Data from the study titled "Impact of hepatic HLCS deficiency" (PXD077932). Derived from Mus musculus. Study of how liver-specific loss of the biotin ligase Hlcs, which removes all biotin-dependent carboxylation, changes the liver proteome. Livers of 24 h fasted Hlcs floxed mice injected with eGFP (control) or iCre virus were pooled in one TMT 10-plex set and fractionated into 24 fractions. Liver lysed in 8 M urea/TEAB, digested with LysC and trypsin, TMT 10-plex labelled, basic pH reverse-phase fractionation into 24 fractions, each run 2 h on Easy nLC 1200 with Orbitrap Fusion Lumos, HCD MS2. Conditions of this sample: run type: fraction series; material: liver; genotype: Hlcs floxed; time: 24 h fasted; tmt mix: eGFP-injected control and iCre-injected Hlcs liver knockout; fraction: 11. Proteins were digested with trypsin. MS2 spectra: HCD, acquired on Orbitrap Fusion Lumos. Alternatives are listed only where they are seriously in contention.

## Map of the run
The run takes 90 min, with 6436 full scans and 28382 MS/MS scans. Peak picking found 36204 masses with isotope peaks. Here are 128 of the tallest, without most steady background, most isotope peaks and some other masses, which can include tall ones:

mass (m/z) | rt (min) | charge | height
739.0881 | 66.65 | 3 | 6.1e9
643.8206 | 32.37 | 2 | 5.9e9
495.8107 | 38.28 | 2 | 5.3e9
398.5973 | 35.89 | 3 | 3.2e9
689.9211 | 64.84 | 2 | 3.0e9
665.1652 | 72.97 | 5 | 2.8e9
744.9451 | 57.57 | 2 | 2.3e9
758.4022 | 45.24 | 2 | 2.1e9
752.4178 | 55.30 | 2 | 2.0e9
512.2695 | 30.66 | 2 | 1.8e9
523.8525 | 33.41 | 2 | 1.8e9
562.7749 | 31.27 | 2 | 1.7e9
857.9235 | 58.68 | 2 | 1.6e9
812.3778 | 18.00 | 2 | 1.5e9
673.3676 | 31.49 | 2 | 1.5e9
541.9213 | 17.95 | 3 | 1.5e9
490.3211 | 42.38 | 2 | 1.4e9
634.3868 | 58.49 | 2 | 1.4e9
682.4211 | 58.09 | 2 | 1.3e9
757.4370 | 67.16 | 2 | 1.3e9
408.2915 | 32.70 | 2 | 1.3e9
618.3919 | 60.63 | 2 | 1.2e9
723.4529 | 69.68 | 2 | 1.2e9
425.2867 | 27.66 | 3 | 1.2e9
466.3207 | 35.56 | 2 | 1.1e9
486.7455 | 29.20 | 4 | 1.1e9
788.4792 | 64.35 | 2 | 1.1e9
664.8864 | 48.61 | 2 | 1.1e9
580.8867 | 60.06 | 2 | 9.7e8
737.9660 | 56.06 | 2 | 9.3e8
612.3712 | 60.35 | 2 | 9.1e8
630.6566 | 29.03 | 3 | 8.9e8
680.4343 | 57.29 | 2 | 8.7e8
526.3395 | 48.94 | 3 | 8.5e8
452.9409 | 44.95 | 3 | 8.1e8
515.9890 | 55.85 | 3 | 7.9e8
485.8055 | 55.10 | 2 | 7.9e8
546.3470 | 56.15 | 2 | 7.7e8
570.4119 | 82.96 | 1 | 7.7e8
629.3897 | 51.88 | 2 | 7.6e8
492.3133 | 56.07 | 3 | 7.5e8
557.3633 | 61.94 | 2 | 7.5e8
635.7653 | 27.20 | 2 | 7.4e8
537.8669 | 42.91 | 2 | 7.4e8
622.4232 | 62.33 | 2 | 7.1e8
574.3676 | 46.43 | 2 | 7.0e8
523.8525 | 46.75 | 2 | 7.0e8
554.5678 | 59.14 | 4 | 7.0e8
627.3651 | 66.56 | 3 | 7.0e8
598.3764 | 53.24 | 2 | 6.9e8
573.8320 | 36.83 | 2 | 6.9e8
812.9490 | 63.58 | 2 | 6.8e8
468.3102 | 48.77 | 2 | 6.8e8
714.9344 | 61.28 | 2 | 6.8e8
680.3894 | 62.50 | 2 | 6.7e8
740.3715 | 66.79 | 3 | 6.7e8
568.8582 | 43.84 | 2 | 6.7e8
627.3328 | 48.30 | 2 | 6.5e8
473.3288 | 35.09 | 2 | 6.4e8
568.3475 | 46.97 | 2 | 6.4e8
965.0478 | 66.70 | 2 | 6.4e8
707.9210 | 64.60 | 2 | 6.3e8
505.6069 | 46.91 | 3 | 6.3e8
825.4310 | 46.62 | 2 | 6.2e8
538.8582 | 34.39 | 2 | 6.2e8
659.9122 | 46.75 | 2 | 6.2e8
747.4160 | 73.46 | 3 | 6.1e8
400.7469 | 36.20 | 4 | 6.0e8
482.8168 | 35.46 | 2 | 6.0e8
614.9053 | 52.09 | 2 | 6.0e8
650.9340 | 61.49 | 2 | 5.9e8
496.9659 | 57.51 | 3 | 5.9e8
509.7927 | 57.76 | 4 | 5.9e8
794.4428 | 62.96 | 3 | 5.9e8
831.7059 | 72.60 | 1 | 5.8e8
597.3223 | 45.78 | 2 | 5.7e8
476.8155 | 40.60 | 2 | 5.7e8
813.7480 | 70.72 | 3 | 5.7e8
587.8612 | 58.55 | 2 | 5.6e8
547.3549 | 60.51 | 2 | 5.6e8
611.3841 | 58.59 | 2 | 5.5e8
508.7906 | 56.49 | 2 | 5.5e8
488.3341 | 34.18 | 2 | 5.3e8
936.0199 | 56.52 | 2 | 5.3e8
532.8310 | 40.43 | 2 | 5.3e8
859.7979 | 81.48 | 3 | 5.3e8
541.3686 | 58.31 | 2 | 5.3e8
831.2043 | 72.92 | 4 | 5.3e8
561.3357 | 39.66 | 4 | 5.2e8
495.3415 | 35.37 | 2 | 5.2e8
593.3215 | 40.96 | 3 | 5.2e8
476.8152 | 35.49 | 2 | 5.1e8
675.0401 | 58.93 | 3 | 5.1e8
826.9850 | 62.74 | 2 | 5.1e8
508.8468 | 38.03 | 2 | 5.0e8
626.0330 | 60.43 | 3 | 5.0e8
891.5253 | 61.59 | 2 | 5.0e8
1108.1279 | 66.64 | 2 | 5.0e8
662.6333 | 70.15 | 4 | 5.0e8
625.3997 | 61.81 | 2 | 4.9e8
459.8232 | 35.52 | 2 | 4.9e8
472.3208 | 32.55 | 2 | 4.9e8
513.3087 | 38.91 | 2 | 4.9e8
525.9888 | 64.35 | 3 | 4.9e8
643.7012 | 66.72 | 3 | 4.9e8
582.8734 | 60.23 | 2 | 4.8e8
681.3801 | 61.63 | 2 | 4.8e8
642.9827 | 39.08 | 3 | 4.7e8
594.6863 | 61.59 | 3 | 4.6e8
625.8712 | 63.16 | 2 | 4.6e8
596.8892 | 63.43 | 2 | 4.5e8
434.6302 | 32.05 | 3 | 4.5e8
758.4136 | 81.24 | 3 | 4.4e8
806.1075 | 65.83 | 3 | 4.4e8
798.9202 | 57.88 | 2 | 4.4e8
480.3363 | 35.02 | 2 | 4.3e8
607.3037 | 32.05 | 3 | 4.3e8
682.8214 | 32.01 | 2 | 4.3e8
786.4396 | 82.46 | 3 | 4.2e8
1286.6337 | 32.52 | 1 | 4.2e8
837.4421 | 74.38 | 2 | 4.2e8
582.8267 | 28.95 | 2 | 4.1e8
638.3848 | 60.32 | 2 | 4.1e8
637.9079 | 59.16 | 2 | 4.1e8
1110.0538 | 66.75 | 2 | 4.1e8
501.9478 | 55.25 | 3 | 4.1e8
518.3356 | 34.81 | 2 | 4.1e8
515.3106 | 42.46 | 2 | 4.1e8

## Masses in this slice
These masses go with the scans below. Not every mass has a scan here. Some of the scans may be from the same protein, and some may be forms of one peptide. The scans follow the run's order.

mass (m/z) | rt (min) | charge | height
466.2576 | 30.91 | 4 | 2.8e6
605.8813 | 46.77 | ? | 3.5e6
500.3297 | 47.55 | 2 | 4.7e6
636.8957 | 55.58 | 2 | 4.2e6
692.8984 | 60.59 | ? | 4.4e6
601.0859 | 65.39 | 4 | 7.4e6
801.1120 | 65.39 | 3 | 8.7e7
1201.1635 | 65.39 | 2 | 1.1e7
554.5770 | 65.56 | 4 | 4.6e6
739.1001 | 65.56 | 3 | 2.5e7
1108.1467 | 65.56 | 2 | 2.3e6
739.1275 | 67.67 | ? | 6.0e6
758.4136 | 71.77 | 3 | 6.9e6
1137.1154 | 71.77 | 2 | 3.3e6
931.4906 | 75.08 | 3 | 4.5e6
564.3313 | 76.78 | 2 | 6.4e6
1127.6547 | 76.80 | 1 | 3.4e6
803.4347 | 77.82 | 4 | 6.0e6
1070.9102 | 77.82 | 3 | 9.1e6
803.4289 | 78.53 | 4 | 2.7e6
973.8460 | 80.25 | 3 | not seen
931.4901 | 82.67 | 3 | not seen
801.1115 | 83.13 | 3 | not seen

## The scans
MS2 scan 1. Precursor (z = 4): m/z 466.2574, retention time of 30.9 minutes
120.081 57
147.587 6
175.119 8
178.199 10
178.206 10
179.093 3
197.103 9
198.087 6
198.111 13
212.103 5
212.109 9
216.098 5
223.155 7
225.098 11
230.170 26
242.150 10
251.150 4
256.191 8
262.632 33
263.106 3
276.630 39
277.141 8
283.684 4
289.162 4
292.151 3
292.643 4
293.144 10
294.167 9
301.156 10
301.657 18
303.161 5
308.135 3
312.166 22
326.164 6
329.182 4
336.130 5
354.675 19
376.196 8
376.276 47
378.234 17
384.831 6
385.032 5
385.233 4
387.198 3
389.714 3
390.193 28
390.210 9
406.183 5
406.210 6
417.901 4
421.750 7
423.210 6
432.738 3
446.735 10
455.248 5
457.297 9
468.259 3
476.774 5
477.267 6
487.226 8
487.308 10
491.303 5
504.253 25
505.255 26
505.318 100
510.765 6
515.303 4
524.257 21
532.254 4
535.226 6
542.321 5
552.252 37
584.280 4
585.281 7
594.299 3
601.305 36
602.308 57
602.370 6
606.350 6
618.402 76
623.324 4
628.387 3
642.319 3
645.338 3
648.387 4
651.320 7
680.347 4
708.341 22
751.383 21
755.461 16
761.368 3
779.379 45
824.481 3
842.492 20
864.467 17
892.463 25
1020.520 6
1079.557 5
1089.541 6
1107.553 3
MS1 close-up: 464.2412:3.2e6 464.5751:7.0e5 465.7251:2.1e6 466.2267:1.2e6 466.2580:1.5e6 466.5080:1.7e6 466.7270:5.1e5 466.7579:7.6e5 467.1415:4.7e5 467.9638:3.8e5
Top candidate: HREEVGALQSHIEK[+229.1629]
Match confidence: 0.99
Protein: GRIP and coiled-coil domain-containing protein 1 (Gcc1, Q9D4H2)
Fragment ions:
147.587	b2 2+
197.103	internal-SH-CO
198.087	internal-QS-H2O
212.109	b3 2+
216.098	internal-QS
223.155	internal-HI-CO
225.098	internal-SH
230.170	intact tag
242.150	internal-LQ
251.150	internal-HI
276.630	b4 2+
277.141	b2-NH3
294.167	b2
326.164	b5 2+
329.182	internal-LQS
354.675	b6 2+
376.276	y1
378.234	y4 2+
390.193	b7 2+
406.183	b3-NH3
421.750	y5 2+
423.210	b3
446.735	b8 2+
476.774	y6-H2O 2+
477.267	y6-NH3 2+
487.308	y2-H2O
505.318	y2
510.765	b9 2+
524.257	a4
535.226	b4-NH3
542.321	y7 2+
552.252	b4
606.350	y9 2+
618.402	y3
623.324	a5
651.320	b5
680.347	a6
708.341	b6
751.383	a7
755.461	y4
761.368	b7-H2O
779.379	b7
824.481	y5-H2O
842.492	y5
864.467	a8
892.463	b8
1020.520	b9
1079.557	a10
1089.541	b10-H2O
1107.553	b10

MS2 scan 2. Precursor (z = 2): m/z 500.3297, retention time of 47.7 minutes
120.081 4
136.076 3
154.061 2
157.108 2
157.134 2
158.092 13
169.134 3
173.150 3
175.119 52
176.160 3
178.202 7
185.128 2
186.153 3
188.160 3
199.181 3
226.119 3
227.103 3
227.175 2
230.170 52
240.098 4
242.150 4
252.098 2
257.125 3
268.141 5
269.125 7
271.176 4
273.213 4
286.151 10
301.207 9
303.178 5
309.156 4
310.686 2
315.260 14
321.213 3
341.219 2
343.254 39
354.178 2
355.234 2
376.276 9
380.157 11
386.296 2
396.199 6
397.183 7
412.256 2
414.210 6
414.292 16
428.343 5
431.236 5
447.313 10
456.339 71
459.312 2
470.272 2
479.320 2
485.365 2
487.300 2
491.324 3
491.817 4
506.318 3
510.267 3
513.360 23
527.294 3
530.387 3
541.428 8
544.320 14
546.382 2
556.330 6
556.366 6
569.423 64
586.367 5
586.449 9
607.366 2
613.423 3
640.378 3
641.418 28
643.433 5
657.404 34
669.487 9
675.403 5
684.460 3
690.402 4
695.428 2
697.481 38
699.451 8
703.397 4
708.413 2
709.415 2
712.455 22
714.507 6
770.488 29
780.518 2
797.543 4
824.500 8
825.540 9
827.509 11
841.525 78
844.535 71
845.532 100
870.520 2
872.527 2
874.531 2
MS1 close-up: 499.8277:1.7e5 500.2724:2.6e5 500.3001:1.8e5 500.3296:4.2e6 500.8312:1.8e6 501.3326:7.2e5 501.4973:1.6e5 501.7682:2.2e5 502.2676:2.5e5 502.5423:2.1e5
Top candidate: [+229.1629]-ALVQALR
Match confidence: 0.98
Protein: Calcium-independent phospholipase A2-gamma (Pnpla8, Q8K1N1)
Fragment ions:
157.108	y1-H2O
158.092	y1-NH3
175.119	y1
230.170	intact tag
271.176	y2-NH3
273.213	a1
301.207	b1
386.296	a2
414.292	b2
470.272	y4-NH3
485.365	a3
487.300	y4
491.324	prec-H2O 2+
491.817	prec-NH3 2+
513.360	b3
586.367	y5
613.423	a4
641.418	b4
684.460	a5
695.428	b5-NH3
699.451	y6
712.455	b5
797.543	a6
825.540	b6

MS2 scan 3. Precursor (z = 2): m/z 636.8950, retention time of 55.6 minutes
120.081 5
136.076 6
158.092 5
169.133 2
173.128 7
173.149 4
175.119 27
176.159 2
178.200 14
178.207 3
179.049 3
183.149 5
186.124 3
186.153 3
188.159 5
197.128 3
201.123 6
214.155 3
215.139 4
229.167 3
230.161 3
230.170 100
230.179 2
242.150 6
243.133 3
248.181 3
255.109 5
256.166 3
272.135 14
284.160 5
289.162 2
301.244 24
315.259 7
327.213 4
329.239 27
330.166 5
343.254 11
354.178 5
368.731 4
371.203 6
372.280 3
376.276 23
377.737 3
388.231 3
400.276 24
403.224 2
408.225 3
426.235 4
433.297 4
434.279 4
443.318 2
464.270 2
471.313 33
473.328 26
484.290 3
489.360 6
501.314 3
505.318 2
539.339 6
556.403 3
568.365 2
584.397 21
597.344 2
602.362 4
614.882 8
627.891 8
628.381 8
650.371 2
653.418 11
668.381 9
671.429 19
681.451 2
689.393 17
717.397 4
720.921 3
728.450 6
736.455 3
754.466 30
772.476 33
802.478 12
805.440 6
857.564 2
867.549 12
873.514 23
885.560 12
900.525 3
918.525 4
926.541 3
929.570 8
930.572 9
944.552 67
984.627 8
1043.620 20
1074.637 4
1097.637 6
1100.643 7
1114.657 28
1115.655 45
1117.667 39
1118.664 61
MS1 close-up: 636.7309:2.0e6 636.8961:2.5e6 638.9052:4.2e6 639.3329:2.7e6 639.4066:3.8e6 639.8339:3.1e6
Top candidate: [+229.1629]-VAAISTIVNR
Match confidence: 0.99
Protein: Calcium-independent phospholipase A2-gamma (Pnpla8, Q8K1N1)
Fragment ions:
158.092	y1-NH3
173.128	internal-IS-CO
175.119	y1
197.128	internal-TI-H2O
201.123	internal-IS
215.139	internal-TI
230.170	intact tag
256.166	internal-AAI
272.135	y2-NH3
289.162	y2
301.244	a1
329.239	b1
371.203	y3-NH3
372.280	a2
388.231	y3
400.276	b2
443.318	a3
464.270	y9-NH3 2+
471.313	b3
484.290	y4-NH3
501.314	y4
556.403	a4
584.397	b4
602.362	y5
627.891	prec-H2O 2+
628.381	prec-NH3 2+
653.418	b5-H2O
671.429	b5
689.393	y6
754.466	b6-H2O
772.476	b6
802.478	y7
857.564	a7
867.549	b7-H2O
873.514	y8
885.560	b7
926.541	y9-H2O
944.552	y9
984.627	b8

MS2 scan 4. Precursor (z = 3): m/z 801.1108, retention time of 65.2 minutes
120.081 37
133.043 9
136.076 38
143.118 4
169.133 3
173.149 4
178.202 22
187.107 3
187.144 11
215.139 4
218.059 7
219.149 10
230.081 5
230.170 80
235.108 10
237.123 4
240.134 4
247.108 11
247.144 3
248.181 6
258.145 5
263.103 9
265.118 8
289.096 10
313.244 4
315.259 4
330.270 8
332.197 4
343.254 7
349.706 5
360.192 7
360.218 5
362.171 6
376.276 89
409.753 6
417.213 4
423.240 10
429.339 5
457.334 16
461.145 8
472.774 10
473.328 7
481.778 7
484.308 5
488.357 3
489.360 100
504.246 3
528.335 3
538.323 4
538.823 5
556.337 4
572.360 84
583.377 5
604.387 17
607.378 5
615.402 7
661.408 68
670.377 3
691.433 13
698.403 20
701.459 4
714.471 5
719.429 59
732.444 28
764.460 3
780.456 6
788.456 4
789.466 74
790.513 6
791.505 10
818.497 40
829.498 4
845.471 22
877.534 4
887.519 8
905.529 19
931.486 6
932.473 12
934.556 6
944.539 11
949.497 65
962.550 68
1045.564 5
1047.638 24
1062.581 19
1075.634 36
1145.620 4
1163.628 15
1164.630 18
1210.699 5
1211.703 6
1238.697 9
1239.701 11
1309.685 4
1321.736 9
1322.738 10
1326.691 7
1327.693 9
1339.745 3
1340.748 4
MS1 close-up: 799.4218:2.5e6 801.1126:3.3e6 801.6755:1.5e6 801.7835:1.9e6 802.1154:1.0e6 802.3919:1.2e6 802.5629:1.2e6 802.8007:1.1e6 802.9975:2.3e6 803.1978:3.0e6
Top candidate: K[+229.1629]VDFVSGLYTLC[+57.0215]GAGDIK[+229.1629]
Match confidence: 0.99
Protein: Homogentisate 1,2-dioxygenase (Hgd, O09173)
Fragment ions:
120.081	immonium F
133.043	immonium C(cam)
136.076	immonium Y
187.107	internal-VS
187.144	internal-TL-CO
215.139	internal-TL
218.059	internal-C[+57.0215]G
219.149	internal-FV-CO
230.170	intact tag
235.108	internal-DF-CO
237.123	internal-YT-CO
240.134	internal-SGL-H2O
247.108	internal-YT-H2O
247.144	internal-FV
258.145	internal-SGL
263.103	internal-DF
265.118	internal-YT
289.096	internal-C[+57.0215]GA
330.270	a1
360.218	b4 2+
362.171	internal-VDF
376.276	y1
409.753	b5 2+
429.339	a2
457.334	b2
472.774	b7-H2O 2+
481.778	b7 2+
489.360	y2
538.323	b8 2+
538.823	b8 2+ iso1
572.360	b3
604.387	y3
661.408	y4
670.377	b10 2+
691.433	a4
719.429	b4
732.444	y5
789.466	y6
818.497	b5
877.534	a6
887.519	b6-H2O
905.529	b6
931.486	y7-H2O
932.473	y7-NH3
934.556	a7
944.539	b7-H2O
949.497	y7
962.550	b7
1045.564	y8-NH3
1047.638	a8
1062.581	y8
1075.634	b8
1145.620	y9-H2O
1163.628	y9
1164.630	y9 iso1
1210.699	a9
1211.703	a9 iso1
1238.697	b9
1239.701	b9 iso1
1321.736	b10-H2O
1322.738	b10-H2O iso1
1326.691	y10
1327.693	y10 iso1
1339.745	b10
1340.748	b10 iso1

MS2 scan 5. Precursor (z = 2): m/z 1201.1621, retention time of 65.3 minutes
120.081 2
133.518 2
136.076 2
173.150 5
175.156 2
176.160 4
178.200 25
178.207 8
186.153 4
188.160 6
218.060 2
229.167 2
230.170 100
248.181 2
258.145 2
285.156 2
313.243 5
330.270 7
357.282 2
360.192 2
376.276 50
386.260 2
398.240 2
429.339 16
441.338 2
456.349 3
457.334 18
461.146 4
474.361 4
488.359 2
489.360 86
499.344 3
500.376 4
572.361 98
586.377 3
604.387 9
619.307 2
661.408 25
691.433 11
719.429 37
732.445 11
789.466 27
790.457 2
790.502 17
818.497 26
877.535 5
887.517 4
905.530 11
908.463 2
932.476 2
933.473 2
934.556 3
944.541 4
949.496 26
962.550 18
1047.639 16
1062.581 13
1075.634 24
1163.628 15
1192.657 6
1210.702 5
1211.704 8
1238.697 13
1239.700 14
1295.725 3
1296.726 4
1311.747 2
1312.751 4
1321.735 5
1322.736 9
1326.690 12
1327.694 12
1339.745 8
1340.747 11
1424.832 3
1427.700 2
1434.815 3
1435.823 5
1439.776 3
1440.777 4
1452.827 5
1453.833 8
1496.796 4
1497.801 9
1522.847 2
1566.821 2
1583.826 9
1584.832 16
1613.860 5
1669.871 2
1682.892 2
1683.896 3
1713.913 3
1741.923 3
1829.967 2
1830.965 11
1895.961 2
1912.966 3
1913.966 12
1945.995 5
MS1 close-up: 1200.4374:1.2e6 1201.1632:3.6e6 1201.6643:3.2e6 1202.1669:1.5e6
Same neutral mass as scan 4, at another charge and at about the same time. Shared peaks include scan 4's y3, y4, y5, y6, y7, y8, y9 and y10.
Top candidate: K[+229.1629]VDFVSGLYTLC[+57.0215]GAGDIK[+229.1629]
Match confidence: 0.95
Protein: Homogentisate 1,2-dioxygenase (Hgd, O09173)
Fragment ions:
120.081	immonium F
136.076	immonium Y
218.060	internal-C[+57.0215]G
230.170	intact tag
258.145	internal-SGL
330.270	a1
376.276	y1
429.339	a2
457.334	b2
489.360	y2
572.361	b3
586.377	y3-H2O
604.387	y3
661.408	y4
691.433	a4
719.429	b4
732.445	y5
789.466	y6
790.502	a5
818.497	b5
877.535	a6
887.517	b6-H2O
905.530	b6
932.476	y7-NH3
933.473	y7-NH3 iso1
934.556	a7
944.541	b7-H2O
949.496	y7
962.550	b7
1047.639	a8
1062.581	y8
1075.634	b8
1163.628	y9
1192.657	prec-NH3 2+
1210.702	a9
1211.704	a9 iso1
1238.697	b9
1239.700	b9 iso1
1311.747	a10
1321.735	b10-H2O
1326.690	y10
1327.694	y10 iso1
1339.745	b10
1340.747	b10 iso1
1424.832	a11
1434.815	b11-H2O
1435.823	b11-H2O iso1
1439.776	y11
1440.777	y11 iso1
1452.827	b11
1453.833	b11 iso1
1496.796	y12
1583.826	y13
1584.832	y13 iso1
1669.871	b13
1682.892	y14
1683.896	y14 iso1
1829.967	y15
1912.966	b16

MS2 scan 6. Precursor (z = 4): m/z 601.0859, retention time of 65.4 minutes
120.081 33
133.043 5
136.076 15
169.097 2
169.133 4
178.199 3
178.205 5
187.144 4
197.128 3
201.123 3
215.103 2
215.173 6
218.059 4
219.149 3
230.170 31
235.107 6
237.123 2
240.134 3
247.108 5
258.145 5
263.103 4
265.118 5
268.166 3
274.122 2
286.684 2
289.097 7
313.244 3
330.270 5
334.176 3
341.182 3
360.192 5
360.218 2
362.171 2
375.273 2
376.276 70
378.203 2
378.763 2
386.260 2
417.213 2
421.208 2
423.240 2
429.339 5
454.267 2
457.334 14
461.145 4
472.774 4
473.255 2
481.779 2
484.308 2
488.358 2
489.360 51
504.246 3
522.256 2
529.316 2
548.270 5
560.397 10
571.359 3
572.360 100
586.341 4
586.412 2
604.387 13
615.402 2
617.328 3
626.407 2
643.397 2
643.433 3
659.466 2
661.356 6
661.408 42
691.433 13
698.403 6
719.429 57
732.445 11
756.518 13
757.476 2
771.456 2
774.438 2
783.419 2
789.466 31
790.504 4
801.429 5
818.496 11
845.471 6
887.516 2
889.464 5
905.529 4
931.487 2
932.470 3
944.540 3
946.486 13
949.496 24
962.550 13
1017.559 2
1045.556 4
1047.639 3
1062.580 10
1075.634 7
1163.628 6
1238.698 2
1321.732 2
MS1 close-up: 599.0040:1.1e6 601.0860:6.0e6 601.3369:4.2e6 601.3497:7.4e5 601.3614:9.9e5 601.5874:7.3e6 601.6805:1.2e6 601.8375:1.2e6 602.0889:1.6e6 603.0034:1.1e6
The same neutral mass as scan 4, in a different charge state and at about the same time. The peaks in common include scan 4's y2, y3, y4, y5, y6, y7, y8 and y9.
Top candidate: K[+229.1629]VDFVSGLYTLC[+57.0215]GAGDIK[+229.1629]
Match confidence: 0.98
Protein: Homogentisate 1,2-dioxygenase (Hgd, O09173)
Fragment ions:
120.081	immonium F
133.043	immonium C(cam)
136.076	immonium Y
215.103	internal-VD
218.059	internal-C[+57.0215]G
230.170	intact tag
235.107	internal-DF-CO
237.123	internal-YT-CO
240.134	internal-SGL-H2O
247.108	internal-YT-H2O
258.145	internal-SGL
263.103	internal-DF
265.118	internal-YT
274.122	internal-LC[+57.0215]
286.684	b3 2+
289.097	internal-C[+57.0215]GA
330.270	a1
334.176	internal-FVS
360.192	internal-LYT-H2O
360.218	b4 2+
362.171	internal-VDF
376.276	y1
378.203	internal-LYT
421.208	internal-SGLY
429.339	a2
457.334	b2
472.774	b7-H2O 2+
481.779	b7 2+
489.360	y2
529.316	b8-H2O 2+
572.360	b3
604.387	y3
643.397	y4-H2O
661.408	y4
691.433	a4
719.429	b4
732.445	y5
771.456	y6-H2O
783.419	y13-H2O 2+
789.466	y6
790.504	a5
818.496	b5
887.516	b6-H2O
905.529	b6
931.487	y7-H2O
932.470	y7-NH3
944.540	b7-H2O
949.496	y7
962.550	b7
1045.556	y8-NH3
1047.639	a8
1062.580	y8
1075.634	b8
1163.628	y9
1238.698	b9
1321.732	b10-H2O

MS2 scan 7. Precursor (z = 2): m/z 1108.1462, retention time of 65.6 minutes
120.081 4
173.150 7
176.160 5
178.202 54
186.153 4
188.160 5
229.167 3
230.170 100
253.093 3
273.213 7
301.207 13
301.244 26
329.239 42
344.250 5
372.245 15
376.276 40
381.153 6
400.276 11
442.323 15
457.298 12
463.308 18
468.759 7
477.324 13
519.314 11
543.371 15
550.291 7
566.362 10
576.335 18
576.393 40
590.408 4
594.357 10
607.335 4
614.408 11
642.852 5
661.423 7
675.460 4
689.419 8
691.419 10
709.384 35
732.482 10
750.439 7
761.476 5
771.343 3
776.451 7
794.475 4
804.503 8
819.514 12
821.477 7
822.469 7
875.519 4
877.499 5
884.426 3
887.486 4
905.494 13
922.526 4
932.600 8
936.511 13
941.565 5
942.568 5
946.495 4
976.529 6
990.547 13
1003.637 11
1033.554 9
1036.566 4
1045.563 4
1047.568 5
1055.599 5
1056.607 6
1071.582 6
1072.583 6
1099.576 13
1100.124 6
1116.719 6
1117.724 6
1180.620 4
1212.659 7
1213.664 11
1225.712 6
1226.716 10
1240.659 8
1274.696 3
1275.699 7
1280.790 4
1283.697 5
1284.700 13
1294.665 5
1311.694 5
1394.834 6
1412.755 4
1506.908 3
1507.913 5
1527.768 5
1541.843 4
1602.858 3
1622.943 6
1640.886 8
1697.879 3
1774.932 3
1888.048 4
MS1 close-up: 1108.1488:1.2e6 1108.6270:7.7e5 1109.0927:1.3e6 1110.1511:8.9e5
Top candidate: [+229.1629]-VAGHDINYLALSGVLSK[+229.1629]
Match confidence: 0.99
Protein: Alpha-methylacyl-CoA racemase (Amacr, O09174)
Fragment ions:
230.170	intact tag
301.244	a1
329.239	b1
376.276	y1
381.153	internal-AGHD
400.276	b2
457.298	b3
463.308	y2
550.291	b8 2+
566.362	a4
576.393	y3
594.357	b4
675.460	y4
709.384	b5
732.482	y5
794.475	a6
819.514	y6
822.469	b6
932.600	y7
936.511	b7
1003.637	y8
1071.582	a8
1072.583	a8 iso1
1099.576	b8
1116.719	y9
1117.724	y9 iso1
1212.659	b9
1283.697	b10
1506.908	y12
1507.913	y12 iso1
Looks chimeric with: [+229.1629]-AAFGLSEAGFNTAC[+57.0215]LTK[+229.1629]/2 at m/z 1108.59, with b2 372.245, y2 477.324, b3 519.314, b4 576.335, y3 590.408, b5 689.419, y4 750.439, b6 776.451, y5 821.477, b7 905.494, y6 922.526, b8 976.529, b9 1033.554, y7 1036.566, b10 1180.620, y9 1240.659, b11 1294.665, y10 1311.694, y12 1527.768, y14 1697.879

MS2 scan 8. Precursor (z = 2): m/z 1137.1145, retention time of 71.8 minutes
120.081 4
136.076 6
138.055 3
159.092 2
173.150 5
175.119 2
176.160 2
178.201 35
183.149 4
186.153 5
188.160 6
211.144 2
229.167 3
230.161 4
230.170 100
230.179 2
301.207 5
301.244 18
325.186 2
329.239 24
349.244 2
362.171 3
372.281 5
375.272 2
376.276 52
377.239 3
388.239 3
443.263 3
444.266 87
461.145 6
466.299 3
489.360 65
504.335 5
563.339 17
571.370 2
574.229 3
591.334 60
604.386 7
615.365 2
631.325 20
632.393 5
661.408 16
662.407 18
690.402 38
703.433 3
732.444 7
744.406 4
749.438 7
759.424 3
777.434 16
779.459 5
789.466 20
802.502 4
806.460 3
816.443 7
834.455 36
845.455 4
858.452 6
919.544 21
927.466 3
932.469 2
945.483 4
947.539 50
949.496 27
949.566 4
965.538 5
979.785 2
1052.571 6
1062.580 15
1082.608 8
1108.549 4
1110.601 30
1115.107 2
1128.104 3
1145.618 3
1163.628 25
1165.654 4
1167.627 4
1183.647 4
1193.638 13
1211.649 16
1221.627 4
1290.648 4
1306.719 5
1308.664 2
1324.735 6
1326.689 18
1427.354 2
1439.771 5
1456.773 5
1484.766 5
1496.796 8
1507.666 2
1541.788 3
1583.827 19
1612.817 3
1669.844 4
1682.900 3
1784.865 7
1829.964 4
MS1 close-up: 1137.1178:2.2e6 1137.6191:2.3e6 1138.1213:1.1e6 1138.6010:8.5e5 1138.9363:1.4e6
Compared with scan 5, this peptide measures about 128.10 Da lighter. Recurring here: scan 5's y8, y9, y10, y11, y12, y13, y14 and y15. Moved by the same mass: scan 5's b2 to 329.239 (b1 here), b3 to 444.266 (b2 here), b4 to 591.334 (b3 here), b5 to 690.402 (b4 here), b6 to 777.434 (b5 here).
Top candidate: [+229.1629]-VDFVSGLYTLC[+57.0215]GAGDIK[+229.1629]
Match confidence: 0.99
Protein: Homogentisate 1,2-dioxygenase (Hgd, O09173)
Fragment ions:
120.081	immonium F
136.076	immonium Y
230.170	intact tag
301.244	a1
329.239	b1
362.171	internal-DFV
376.276	y1
444.266	b2
489.360	y2
563.339	a3
591.334	b3
604.386	y3
661.408	y4
662.407	a4
690.402	b4
732.444	y5
749.438	a5
759.424	b5-H2O
777.434	b5
789.466	y6
806.460	a6
816.443	b6-H2O
834.455	b6
919.544	a7
932.469	y7-NH3
947.539	b7
949.496	y7
1062.580	y8
1082.608	a8
1110.601	b8
1128.104	prec-H2O 2+
1145.618	y9-H2O
1163.628	y9
1183.647	a9
1193.638	b9-H2O
1211.649	b9
1306.719	b10-H2O
1324.735	b10
1326.689	y10
1439.771	y11
1456.773	a11
1484.766	b11
1496.796	y12
1541.788	b12
1583.827	y13
1612.817	b13
1669.844	b14
1682.900	y14
1784.865	b15
1829.964	y15

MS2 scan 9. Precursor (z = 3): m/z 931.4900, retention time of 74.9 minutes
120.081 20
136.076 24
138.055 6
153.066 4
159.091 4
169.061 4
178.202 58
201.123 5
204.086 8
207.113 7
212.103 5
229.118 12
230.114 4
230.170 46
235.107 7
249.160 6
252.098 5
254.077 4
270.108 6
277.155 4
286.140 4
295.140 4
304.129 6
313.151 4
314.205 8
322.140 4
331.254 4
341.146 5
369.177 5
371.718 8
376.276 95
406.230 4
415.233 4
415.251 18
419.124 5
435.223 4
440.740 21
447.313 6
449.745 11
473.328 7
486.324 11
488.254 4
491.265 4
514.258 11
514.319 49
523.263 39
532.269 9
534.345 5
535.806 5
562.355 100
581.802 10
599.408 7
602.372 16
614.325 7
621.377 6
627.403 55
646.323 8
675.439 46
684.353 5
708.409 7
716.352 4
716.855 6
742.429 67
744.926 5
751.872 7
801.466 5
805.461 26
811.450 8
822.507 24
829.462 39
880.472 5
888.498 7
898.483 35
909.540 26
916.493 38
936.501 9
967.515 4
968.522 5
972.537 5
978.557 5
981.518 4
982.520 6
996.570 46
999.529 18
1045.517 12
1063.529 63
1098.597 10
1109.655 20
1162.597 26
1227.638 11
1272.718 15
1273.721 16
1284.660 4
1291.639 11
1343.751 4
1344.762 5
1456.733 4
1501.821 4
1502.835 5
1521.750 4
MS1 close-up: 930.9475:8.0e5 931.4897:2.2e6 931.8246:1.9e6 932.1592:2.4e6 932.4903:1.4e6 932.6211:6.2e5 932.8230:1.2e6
Top candidate: [+229.1629]-GQVIDSSM[+15.9949]VEGTAYLSSFLWK[+229.1629]
Match confidence: 0.99
Protein: Alpha-methylacyl-CoA racemase (Amacr, O09174)
Fragment ions:
120.081	immonium F
136.076	immonium Y
159.091	immonium W
201.123	internal-LS
207.113	internal-AY-CO
212.103	internal-GTA-H2O
229.118	internal-ID
230.114	internal-GTA
230.170	intact tag
235.107	internal-AY
249.160	internal-YL-CO
277.155	internal-YL
286.140	internal-VEG
304.129	internal-SSF-H2O
322.140	internal-SSF
376.276	y1
415.251	b2
435.223	internal-AYLS
486.324	a3
514.319	b3
562.355	y2
599.408	a4
627.403	b4
675.439	y3
742.429	b5
801.466	a6
811.450	b6-H2O
822.507	y4
829.462	b6
888.498	a7
898.483	b7-H2O
909.540	y5
916.493	b7
978.557	y6-H2O
996.570	y6
999.529	b8-CH4SO
1045.517	b8-H2O
1063.529	b8
1098.597	b9-CH4SO
1109.655	y7
1162.597	b9
1227.638	b10-CH4SO
1272.718	y8
1273.721	y8 iso1
1284.660	b11-CH4SO
1291.639	b10
1343.751	y9
1344.762	y9 iso1
1501.821	y11
1502.835	y11 iso1

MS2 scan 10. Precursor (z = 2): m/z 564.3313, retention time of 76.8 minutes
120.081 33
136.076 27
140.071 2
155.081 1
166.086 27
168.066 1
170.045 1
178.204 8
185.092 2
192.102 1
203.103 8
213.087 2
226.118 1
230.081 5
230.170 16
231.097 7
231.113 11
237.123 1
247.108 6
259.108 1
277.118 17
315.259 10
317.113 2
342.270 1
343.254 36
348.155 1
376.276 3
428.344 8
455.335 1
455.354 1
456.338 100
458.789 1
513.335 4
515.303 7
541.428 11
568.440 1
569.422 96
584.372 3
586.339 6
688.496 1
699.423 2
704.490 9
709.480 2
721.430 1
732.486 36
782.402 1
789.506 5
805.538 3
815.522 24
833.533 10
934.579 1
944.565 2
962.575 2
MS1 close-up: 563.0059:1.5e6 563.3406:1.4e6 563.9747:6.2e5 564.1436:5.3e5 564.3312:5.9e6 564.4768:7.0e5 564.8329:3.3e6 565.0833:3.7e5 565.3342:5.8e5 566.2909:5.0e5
Top candidate: [+229.1629]-LLIYTEF
Match confidence: 0.98
Protein: Homogentisate 1,2-dioxygenase (Hgd, O09173)
Fragment ions:
120.081	immonium F
136.076	immonium Y
166.086	y1
203.103	internal-TE-CO
213.087	internal-TE-H2O
230.170	intact tag
231.097	internal-TE
277.118	y2-H2O
315.259	a1
343.254	b1
428.344	a2
456.338	b2
541.428	a3
569.422	b3
704.490	a4
732.486	b4
805.538	a5
815.522	b5-H2O
833.533	b5
934.579	a6
944.565	b6-H2O
962.575	b6

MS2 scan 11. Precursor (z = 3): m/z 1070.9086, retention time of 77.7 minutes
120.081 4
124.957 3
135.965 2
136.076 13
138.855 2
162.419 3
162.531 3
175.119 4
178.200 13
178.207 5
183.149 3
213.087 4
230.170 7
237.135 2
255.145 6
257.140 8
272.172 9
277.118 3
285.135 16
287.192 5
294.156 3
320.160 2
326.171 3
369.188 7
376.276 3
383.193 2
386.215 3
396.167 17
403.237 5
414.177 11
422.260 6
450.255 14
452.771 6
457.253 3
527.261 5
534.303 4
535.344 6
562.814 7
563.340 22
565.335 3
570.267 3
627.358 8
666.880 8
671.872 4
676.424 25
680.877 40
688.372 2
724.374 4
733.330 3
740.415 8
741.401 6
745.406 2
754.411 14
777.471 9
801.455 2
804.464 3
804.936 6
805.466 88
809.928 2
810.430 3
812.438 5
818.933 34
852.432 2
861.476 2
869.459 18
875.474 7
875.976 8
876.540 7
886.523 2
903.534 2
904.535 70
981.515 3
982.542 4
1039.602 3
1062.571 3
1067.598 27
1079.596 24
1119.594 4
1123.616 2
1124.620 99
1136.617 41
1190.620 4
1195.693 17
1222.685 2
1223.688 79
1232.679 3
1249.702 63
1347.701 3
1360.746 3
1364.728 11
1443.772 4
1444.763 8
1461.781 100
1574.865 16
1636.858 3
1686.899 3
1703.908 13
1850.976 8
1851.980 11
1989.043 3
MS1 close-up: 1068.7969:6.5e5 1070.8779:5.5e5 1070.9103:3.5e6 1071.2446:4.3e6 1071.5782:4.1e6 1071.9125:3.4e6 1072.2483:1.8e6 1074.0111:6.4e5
Top candidate: [+229.1629]-GYILEVYGVHFELPDLGPIGANGLANPR
Match confidence: 0.99
Protein: Homogentisate 1,2-dioxygenase (Hgd, O09173)
Fragment ions:
120.081	immonium F
136.076	immonium Y
175.119	y1
213.087	internal-PD
230.170	intact tag
237.135	internal-VH
255.145	y2-NH3
257.140	internal-HF-CO
272.172	y2
277.118	internal-FE
285.135	internal-HF
287.192	b1
294.156	internal-GVH
320.160	internal-VYG
326.171	internal-LPD
369.188	y3-NH3
383.193	internal-PDLG
386.215	y3
396.167	internal-HFE-H2O
414.177	internal-HFE
422.260	a2
450.255	b2
457.253	y4
527.261	internal-HFEL
535.344	a3
563.340	b3
627.358	y6
671.872	b10-H2O 2+
676.424	b4
680.877	b10 2+
724.374	y7-NH3
741.401	y7
745.406	b11-H2O 2+
754.411	b11 2+
777.471	a5
805.466	b5
809.928	b12-H2O 2+
810.430	b12-H2O 2+ iso1
812.438	y8
818.933	b12 2+
852.432	y9-NH3
869.459	y9
875.474	b13 2+
875.976	b13 2+ iso1
876.540	a6
886.523	b6-H2O
904.535	b6
981.515	b15 2+
982.542	y10
1039.602	a7
1062.571	y11-NH3
1067.598	b7
1079.596	y11
1119.594	y12-NH3
1124.620	b8
1136.617	y12
1195.693	a9
1223.688	b9
1232.679	y13-NH3
1249.702	y13
1347.701	y14-NH3
1360.746	b10
1364.728	y14
1443.772	y15-H2O
1444.763	y15-NH3
1461.781	y15
1574.865	y16
1636.858	b12
1703.908	y17
1850.976	y18
1851.980	y18 iso1

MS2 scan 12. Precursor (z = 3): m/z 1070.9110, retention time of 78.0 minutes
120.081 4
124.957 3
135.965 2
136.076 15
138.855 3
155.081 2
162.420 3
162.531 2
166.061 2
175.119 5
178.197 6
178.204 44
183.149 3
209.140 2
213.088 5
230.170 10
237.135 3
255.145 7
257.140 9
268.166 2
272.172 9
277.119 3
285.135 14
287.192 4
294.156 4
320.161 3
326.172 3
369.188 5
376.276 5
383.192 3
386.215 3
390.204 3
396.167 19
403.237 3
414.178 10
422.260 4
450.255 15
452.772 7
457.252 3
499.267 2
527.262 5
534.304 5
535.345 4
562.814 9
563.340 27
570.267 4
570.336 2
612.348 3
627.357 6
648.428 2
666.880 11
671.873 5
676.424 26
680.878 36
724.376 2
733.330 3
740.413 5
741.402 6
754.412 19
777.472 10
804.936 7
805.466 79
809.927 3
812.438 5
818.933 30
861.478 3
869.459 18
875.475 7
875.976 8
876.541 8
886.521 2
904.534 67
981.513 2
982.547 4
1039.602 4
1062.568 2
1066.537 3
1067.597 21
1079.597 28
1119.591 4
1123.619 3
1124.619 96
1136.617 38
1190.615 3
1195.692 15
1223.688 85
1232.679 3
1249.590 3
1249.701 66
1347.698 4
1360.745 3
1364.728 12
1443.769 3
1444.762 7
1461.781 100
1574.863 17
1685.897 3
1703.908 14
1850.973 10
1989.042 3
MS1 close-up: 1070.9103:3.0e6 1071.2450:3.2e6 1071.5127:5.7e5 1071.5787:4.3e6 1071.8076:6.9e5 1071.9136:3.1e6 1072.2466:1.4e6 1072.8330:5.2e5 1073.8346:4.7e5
Same precursor as scan 11 and at about the same time. The peaks in common include that scan's y11, y12, y13, y14, y15, y16, y17 and y18.
Top candidate: [+229.1629]-GYILEVYGVHFELPDLGPIGANGLANPR
Match confidence: 0.99
Protein: Homogentisate 1,2-dioxygenase (Hgd, O09173)
Fragment ions:
120.081	immonium F
136.076	immonium Y
155.081	internal-GP
175.119	y1
209.140	internal-VH-CO
213.088	internal-PD
230.170	intact tag
237.135	internal-VH
255.145	y2-NH3
257.140	internal-HF-CO
268.166	internal-LGP
272.172	y2
277.119	internal-FE
285.135	internal-HF
287.192	b1
294.156	internal-GVH
320.161	internal-VYG
326.172	internal-LPD
369.188	y3-NH3
383.192	internal-PDLG
386.215	y3
390.204	internal-FEL
396.167	internal-HFE-H2O
414.178	internal-HFE
422.260	a2
450.255	b2
457.252	y4
527.262	internal-HFEL
535.345	a3
563.340	b3
570.336	y5
627.357	y6
648.428	a4
671.873	b10-H2O 2+
676.424	b4
680.878	b10 2+
724.376	y7-NH3
741.402	y7
754.412	b11 2+
777.472	a5
805.466	b5
809.927	b12-H2O 2+
812.438	y8
818.933	b12 2+
869.459	y9
875.475	b13 2+
875.976	b13 2+ iso1
876.541	a6
886.521	b6-H2O
904.534	b6
981.513	b15 2+
982.547	y10
1039.602	a7
1062.568	y11-NH3
1067.597	b7
1079.597	y11
1119.591	y12-NH3
1124.619	b8
1136.617	y12
1195.692	a9
1223.688	b9
1232.679	y13-NH3
1249.701	y13
1347.698	y14-NH3
1360.745	b10
1364.728	y14
1443.769	y15-H2O
1444.762	y15-NH3
1461.781	y15
1574.863	y16
1685.897	y17-H2O
1703.908	y17
1850.973	y18

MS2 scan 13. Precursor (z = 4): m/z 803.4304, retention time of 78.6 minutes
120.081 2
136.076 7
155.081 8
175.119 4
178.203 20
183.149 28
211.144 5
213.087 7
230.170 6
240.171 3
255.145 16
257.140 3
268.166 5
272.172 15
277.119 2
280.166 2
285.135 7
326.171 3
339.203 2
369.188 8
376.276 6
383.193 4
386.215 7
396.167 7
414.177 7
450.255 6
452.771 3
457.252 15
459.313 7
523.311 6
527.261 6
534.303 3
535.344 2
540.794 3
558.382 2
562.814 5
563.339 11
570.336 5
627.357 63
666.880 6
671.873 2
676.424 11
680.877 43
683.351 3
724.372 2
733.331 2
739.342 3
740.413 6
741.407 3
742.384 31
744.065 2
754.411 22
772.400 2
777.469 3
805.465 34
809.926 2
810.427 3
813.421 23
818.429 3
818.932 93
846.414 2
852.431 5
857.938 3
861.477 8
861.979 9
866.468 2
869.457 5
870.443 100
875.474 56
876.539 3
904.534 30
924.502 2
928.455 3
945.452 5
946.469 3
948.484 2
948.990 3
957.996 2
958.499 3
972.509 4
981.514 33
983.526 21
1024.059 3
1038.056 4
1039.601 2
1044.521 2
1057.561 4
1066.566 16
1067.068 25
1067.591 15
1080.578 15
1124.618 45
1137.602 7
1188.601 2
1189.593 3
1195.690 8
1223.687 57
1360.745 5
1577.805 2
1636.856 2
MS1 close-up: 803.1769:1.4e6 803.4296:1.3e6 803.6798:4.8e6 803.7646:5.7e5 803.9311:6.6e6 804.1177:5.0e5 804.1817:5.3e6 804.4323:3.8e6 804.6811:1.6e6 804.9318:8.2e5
Same neutral mass as scan 11, at another charge. The peaks in common include scan 11's b15 2+, y1, y2, y3, y4, y6, y7 and y9.
Top candidate: [+229.1629]-GYILEVYGVHFELPDLGPIGANGLANPR
Match confidence: 0.90
Protein: Homogentisate 1,2-dioxygenase (Hgd, O09173)
Fragment ions:
120.081	immonium F
136.076	immonium Y
155.081	internal-GP
175.119	y1
183.149	internal-LP-CO
211.144	internal-LP
213.087	internal-PD
230.170	intact tag
255.145	y2-NH3
257.140	internal-HF-CO
268.166	internal-LGP
272.172	y2
277.119	internal-FE
285.135	internal-HF
326.171	internal-LPD
339.203	internal-PIGA
369.188	y3-NH3
383.193	internal-PDLG
386.215	y3
396.167	internal-HFE-H2O
414.177	internal-HFE
450.255	b2
457.252	y4
527.261	internal-HFEL
535.344	a3
563.339	b3
570.336	y5
627.357	y6
671.873	b10-H2O 2+
676.424	b4
680.877	b10 2+
724.372	y7-NH3
741.407	y7
754.411	b11 2+
777.469	a5
805.465	b5
809.926	b12-H2O 2+
810.427	b12-H2O 2+ iso1
818.932	b12 2+
852.431	y9-NH3
866.468	b13-H2O 2+
869.457	y9
875.474	b13 2+
876.539	a6
904.534	b6
972.509	b15-H2O 2+
981.514	b15 2+
1038.056	b16 2+
1039.601	a7
1057.561	b17-H2O 2+
1066.566	b17 2+
1067.068	b17 2+ iso1
1067.591	b7
1124.618	b8
1195.690	a9
1223.687	b9
1360.745	b10
1636.856	b12

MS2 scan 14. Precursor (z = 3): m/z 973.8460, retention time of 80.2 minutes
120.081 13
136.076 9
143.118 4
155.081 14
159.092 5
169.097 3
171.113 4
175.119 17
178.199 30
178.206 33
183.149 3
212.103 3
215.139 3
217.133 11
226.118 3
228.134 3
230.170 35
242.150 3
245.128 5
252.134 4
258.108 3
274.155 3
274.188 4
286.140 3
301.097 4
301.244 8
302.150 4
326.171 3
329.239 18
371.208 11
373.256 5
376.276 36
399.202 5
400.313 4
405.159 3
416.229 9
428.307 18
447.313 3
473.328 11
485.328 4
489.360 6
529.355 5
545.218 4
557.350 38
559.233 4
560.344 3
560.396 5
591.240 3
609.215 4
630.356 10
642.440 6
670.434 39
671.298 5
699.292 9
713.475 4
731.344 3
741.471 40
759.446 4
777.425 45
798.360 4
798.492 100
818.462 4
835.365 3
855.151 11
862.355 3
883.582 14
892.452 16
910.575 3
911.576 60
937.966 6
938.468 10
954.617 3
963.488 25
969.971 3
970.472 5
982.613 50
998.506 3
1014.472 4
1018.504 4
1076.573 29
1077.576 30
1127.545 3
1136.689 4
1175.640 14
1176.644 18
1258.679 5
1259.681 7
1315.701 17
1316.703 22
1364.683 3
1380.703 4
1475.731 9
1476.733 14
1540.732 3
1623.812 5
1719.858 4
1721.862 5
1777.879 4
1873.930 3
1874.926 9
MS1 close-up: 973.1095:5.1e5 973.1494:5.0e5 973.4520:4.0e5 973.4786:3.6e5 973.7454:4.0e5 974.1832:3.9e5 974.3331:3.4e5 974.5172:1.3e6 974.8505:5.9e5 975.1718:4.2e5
Top candidate: [+229.1629]-VVELAGLAPGPFC[+57.0215]GM[+15.9949]VLADFGAEVVR
Match confidence: 0.99
Protein: Alpha-methylacyl-CoA racemase (Amacr, O09174)
Fragment ions:
120.081	immonium F
143.118	internal-GL-CO
155.081	internal-PG
169.097	internal-AP
171.113	internal-GL
175.119	y1
217.133	internal-PF-CO
226.118	internal-APG
230.170	intact tag
242.150	internal-LAG
245.128	internal-PF
252.134	internal-PGP
258.108	internal-GAE
274.188	y2
301.244	a1
302.150	internal-GPF
329.239	b1
373.256	y3
399.202	internal-PGPF
400.313	a2
405.159	internal-PFC[+57.0215]
428.307	b2
529.355	a3
557.350	b3
559.233	internal-PGPFC[+57.0215]
609.215	internal-PFC[+57.0215]GM[+15.9949]
630.356	y6
642.440	a4
670.434	b4
713.475	a5
741.471	b5
777.425	y7
798.492	b6
883.582	a7
892.452	y8
911.576	b7
954.617	a8
963.488	y9
982.613	b8
1076.573	y10
1077.576	y10 iso1
1136.689	b10
1175.640	y11
1176.644	y11 iso1
1258.679	y12-CH4SO
1315.701	y13-CH4SO
1316.703	y13-CH4SO iso1
1475.731	y14-CH4SO
1476.733	y14-CH4SO iso1
1719.858	y16-CH4SO
1873.930	y18-CH4SO

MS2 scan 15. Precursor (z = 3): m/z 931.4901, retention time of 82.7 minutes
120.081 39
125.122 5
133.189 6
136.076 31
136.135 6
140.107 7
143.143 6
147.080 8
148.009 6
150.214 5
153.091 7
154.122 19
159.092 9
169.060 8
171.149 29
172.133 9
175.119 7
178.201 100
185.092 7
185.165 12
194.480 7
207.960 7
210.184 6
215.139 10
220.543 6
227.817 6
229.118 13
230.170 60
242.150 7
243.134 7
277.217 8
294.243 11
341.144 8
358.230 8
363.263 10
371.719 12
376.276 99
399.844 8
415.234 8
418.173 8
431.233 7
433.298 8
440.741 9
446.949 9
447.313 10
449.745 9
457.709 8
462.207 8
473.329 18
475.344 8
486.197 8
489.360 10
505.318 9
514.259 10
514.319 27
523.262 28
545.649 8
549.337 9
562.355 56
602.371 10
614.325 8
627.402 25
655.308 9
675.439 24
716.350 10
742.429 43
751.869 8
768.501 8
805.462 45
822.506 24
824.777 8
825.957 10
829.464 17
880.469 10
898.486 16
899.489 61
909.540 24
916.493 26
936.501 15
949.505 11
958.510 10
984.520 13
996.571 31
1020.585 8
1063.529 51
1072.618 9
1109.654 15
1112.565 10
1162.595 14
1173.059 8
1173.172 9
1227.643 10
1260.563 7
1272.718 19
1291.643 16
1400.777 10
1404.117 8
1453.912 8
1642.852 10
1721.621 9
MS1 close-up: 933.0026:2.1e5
Same precursor as scan 9, but 8 min later. Recurring here: scan 9's y1, y2, y3, y4, y5, y6, y7 and y8.
Top candidate: [+229.1629]-GQVIDSSM[+15.9949]VEGTAYLSSFLWK[+229.1629]
Match confidence: 0.99
Protein: Alpha-methylacyl-CoA racemase (Amacr, O09174)
Fragment ions:
120.081	immonium F
136.076	immonium Y
159.092	immonium W
230.170	intact tag
376.276	y1
514.319	b3
562.355	y2
627.402	b4
675.439	y3
742.429	b5
822.506	y4
829.464	b6
898.486	b7-H2O
909.540	y5
916.493	b7
996.571	y6
1063.529	b8
1109.654	y7
1162.595	b9
1227.643	b10-CH4SO
1272.718	y8
1291.643	b10

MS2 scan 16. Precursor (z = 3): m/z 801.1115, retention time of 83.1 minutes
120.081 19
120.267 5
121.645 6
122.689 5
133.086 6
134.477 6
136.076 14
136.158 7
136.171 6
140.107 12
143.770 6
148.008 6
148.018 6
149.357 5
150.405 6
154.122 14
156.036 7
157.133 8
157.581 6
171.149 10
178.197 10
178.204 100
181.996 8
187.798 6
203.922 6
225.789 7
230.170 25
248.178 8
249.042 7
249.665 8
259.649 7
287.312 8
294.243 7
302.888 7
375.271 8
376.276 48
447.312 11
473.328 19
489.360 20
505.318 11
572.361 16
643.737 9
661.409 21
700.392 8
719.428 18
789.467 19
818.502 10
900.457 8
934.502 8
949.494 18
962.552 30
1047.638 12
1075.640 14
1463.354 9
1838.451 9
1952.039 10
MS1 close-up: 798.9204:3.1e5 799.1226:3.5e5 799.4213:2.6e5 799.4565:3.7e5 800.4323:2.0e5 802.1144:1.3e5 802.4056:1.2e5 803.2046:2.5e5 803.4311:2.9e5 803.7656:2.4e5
The same neutral mass as scan 6, in a different charge state, but 18 min later. Shared peaks include that scan's b5, b7, b8, y1, y2, y4, y6 and y7.
Top candidate: K[+229.1629]VDFVSGLYTLC[+57.0215]GAGDIK[+229.1629]
Match confidence: 0.98
Protein: Homogentisate 1,2-dioxygenase (Hgd, O09173)
Fragment ions:
120.081	immonium F
136.076	immonium Y
230.170	intact tag
376.276	y1
489.360	y2
572.361	b3
661.409	y4
719.428	b4
789.467	y6
818.502	b5
949.494	y7
962.552	b7
1047.638	a8
1075.640	b8

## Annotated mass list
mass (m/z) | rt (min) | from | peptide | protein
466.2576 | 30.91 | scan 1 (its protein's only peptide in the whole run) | HREEVGALQSHIEK[+229.1629] | Gcc1 (rests on one peptide)
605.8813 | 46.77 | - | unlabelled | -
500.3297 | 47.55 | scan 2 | [+229.1629]-ALVQALR | Pnpla8
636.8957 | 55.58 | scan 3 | [+229.1629]-VAAISTIVNR | Pnpla8
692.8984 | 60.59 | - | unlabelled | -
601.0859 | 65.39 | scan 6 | K[+229.1629]VDFVSGLYTLC[+57.0215]GAGDIK[+229.1629] | Hgd
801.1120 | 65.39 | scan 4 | K[+229.1629]VDFVSGLYTLC[+57.0215]GAGDIK[+229.1629] | Hgd
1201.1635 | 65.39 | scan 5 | K[+229.1629]VDFVSGLYTLC[+57.0215]GAGDIK[+229.1629] | Hgd
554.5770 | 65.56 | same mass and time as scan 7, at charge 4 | [+229.1629]-VAGHDINYLALSGVLSK[+229.1629] | Amacr
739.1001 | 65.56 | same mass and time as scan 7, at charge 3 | [+229.1629]-VAGHDINYLALSGVLSK[+229.1629] | Amacr
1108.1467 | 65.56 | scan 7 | [+229.1629]-VAGHDINYLALSGVLSK[+229.1629] | Amacr
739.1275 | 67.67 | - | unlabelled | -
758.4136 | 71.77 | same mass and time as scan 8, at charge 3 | [+229.1629]-VDFVSGLYTLC[+57.0215]GAGDIK[+229.1629] | Hgd
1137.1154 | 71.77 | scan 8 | [+229.1629]-VDFVSGLYTLC[+57.0215]GAGDIK[+229.1629] | Hgd
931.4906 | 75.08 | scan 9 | [+229.1629]-GQVIDSSM[+15.9949]VEGTAYLSSFLWK[+229.1629] | Amacr
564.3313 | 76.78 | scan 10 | [+229.1629]-LLIYTEF | Hgd
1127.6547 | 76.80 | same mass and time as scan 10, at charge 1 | [+229.1629]-LLIYTEF | Hgd
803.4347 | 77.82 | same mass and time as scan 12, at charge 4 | [+229.1629]-GYILEVYGVHFELPDLGPIGANGLANPR | Hgd
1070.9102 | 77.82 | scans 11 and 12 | [+229.1629]-GYILEVYGVHFELPDLGPIGANGLANPR | Hgd
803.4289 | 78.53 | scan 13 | [+229.1629]-GYILEVYGVHFELPDLGPIGANGLANPR | Hgd
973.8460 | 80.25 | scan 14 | [+229.1629]-VVELAGLAPGPFC[+57.0215]GM[+15.9949]VLADFGAEVVR | Amacr
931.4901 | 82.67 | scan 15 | [+229.1629]-GQVIDSSM[+15.9949]VEGTAYLSSFLWK[+229.1629] | Amacr
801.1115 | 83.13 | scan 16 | K[+229.1629]VDFVSGLYTLC[+57.0215]GAGDIK[+229.1629] | Hgd

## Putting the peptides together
- Scans 2 and 3: 2 peptides of Calcium-independent phospholipase A2-gamma (Pnpla8, Q8K1N1). These scans cover residues 359-365 and 556-565 of its 776 residues.
- Scans 4, 5, 6, 8, 10, 11, 12, 13 and 16: 4 peptides of Homogentisate 1,2-dioxygenase (Hgd, O09173). These scans cover residues 109-126, 163-169 and 198-225 of its 445 residues.
- Scans 7, 9, 14 and 15: 3 peptides of Alpha-methylacyl-CoA racemase (Amacr, O09174). These scans cover residues 8-33, 118-134 and 176-196 of its 381 residues.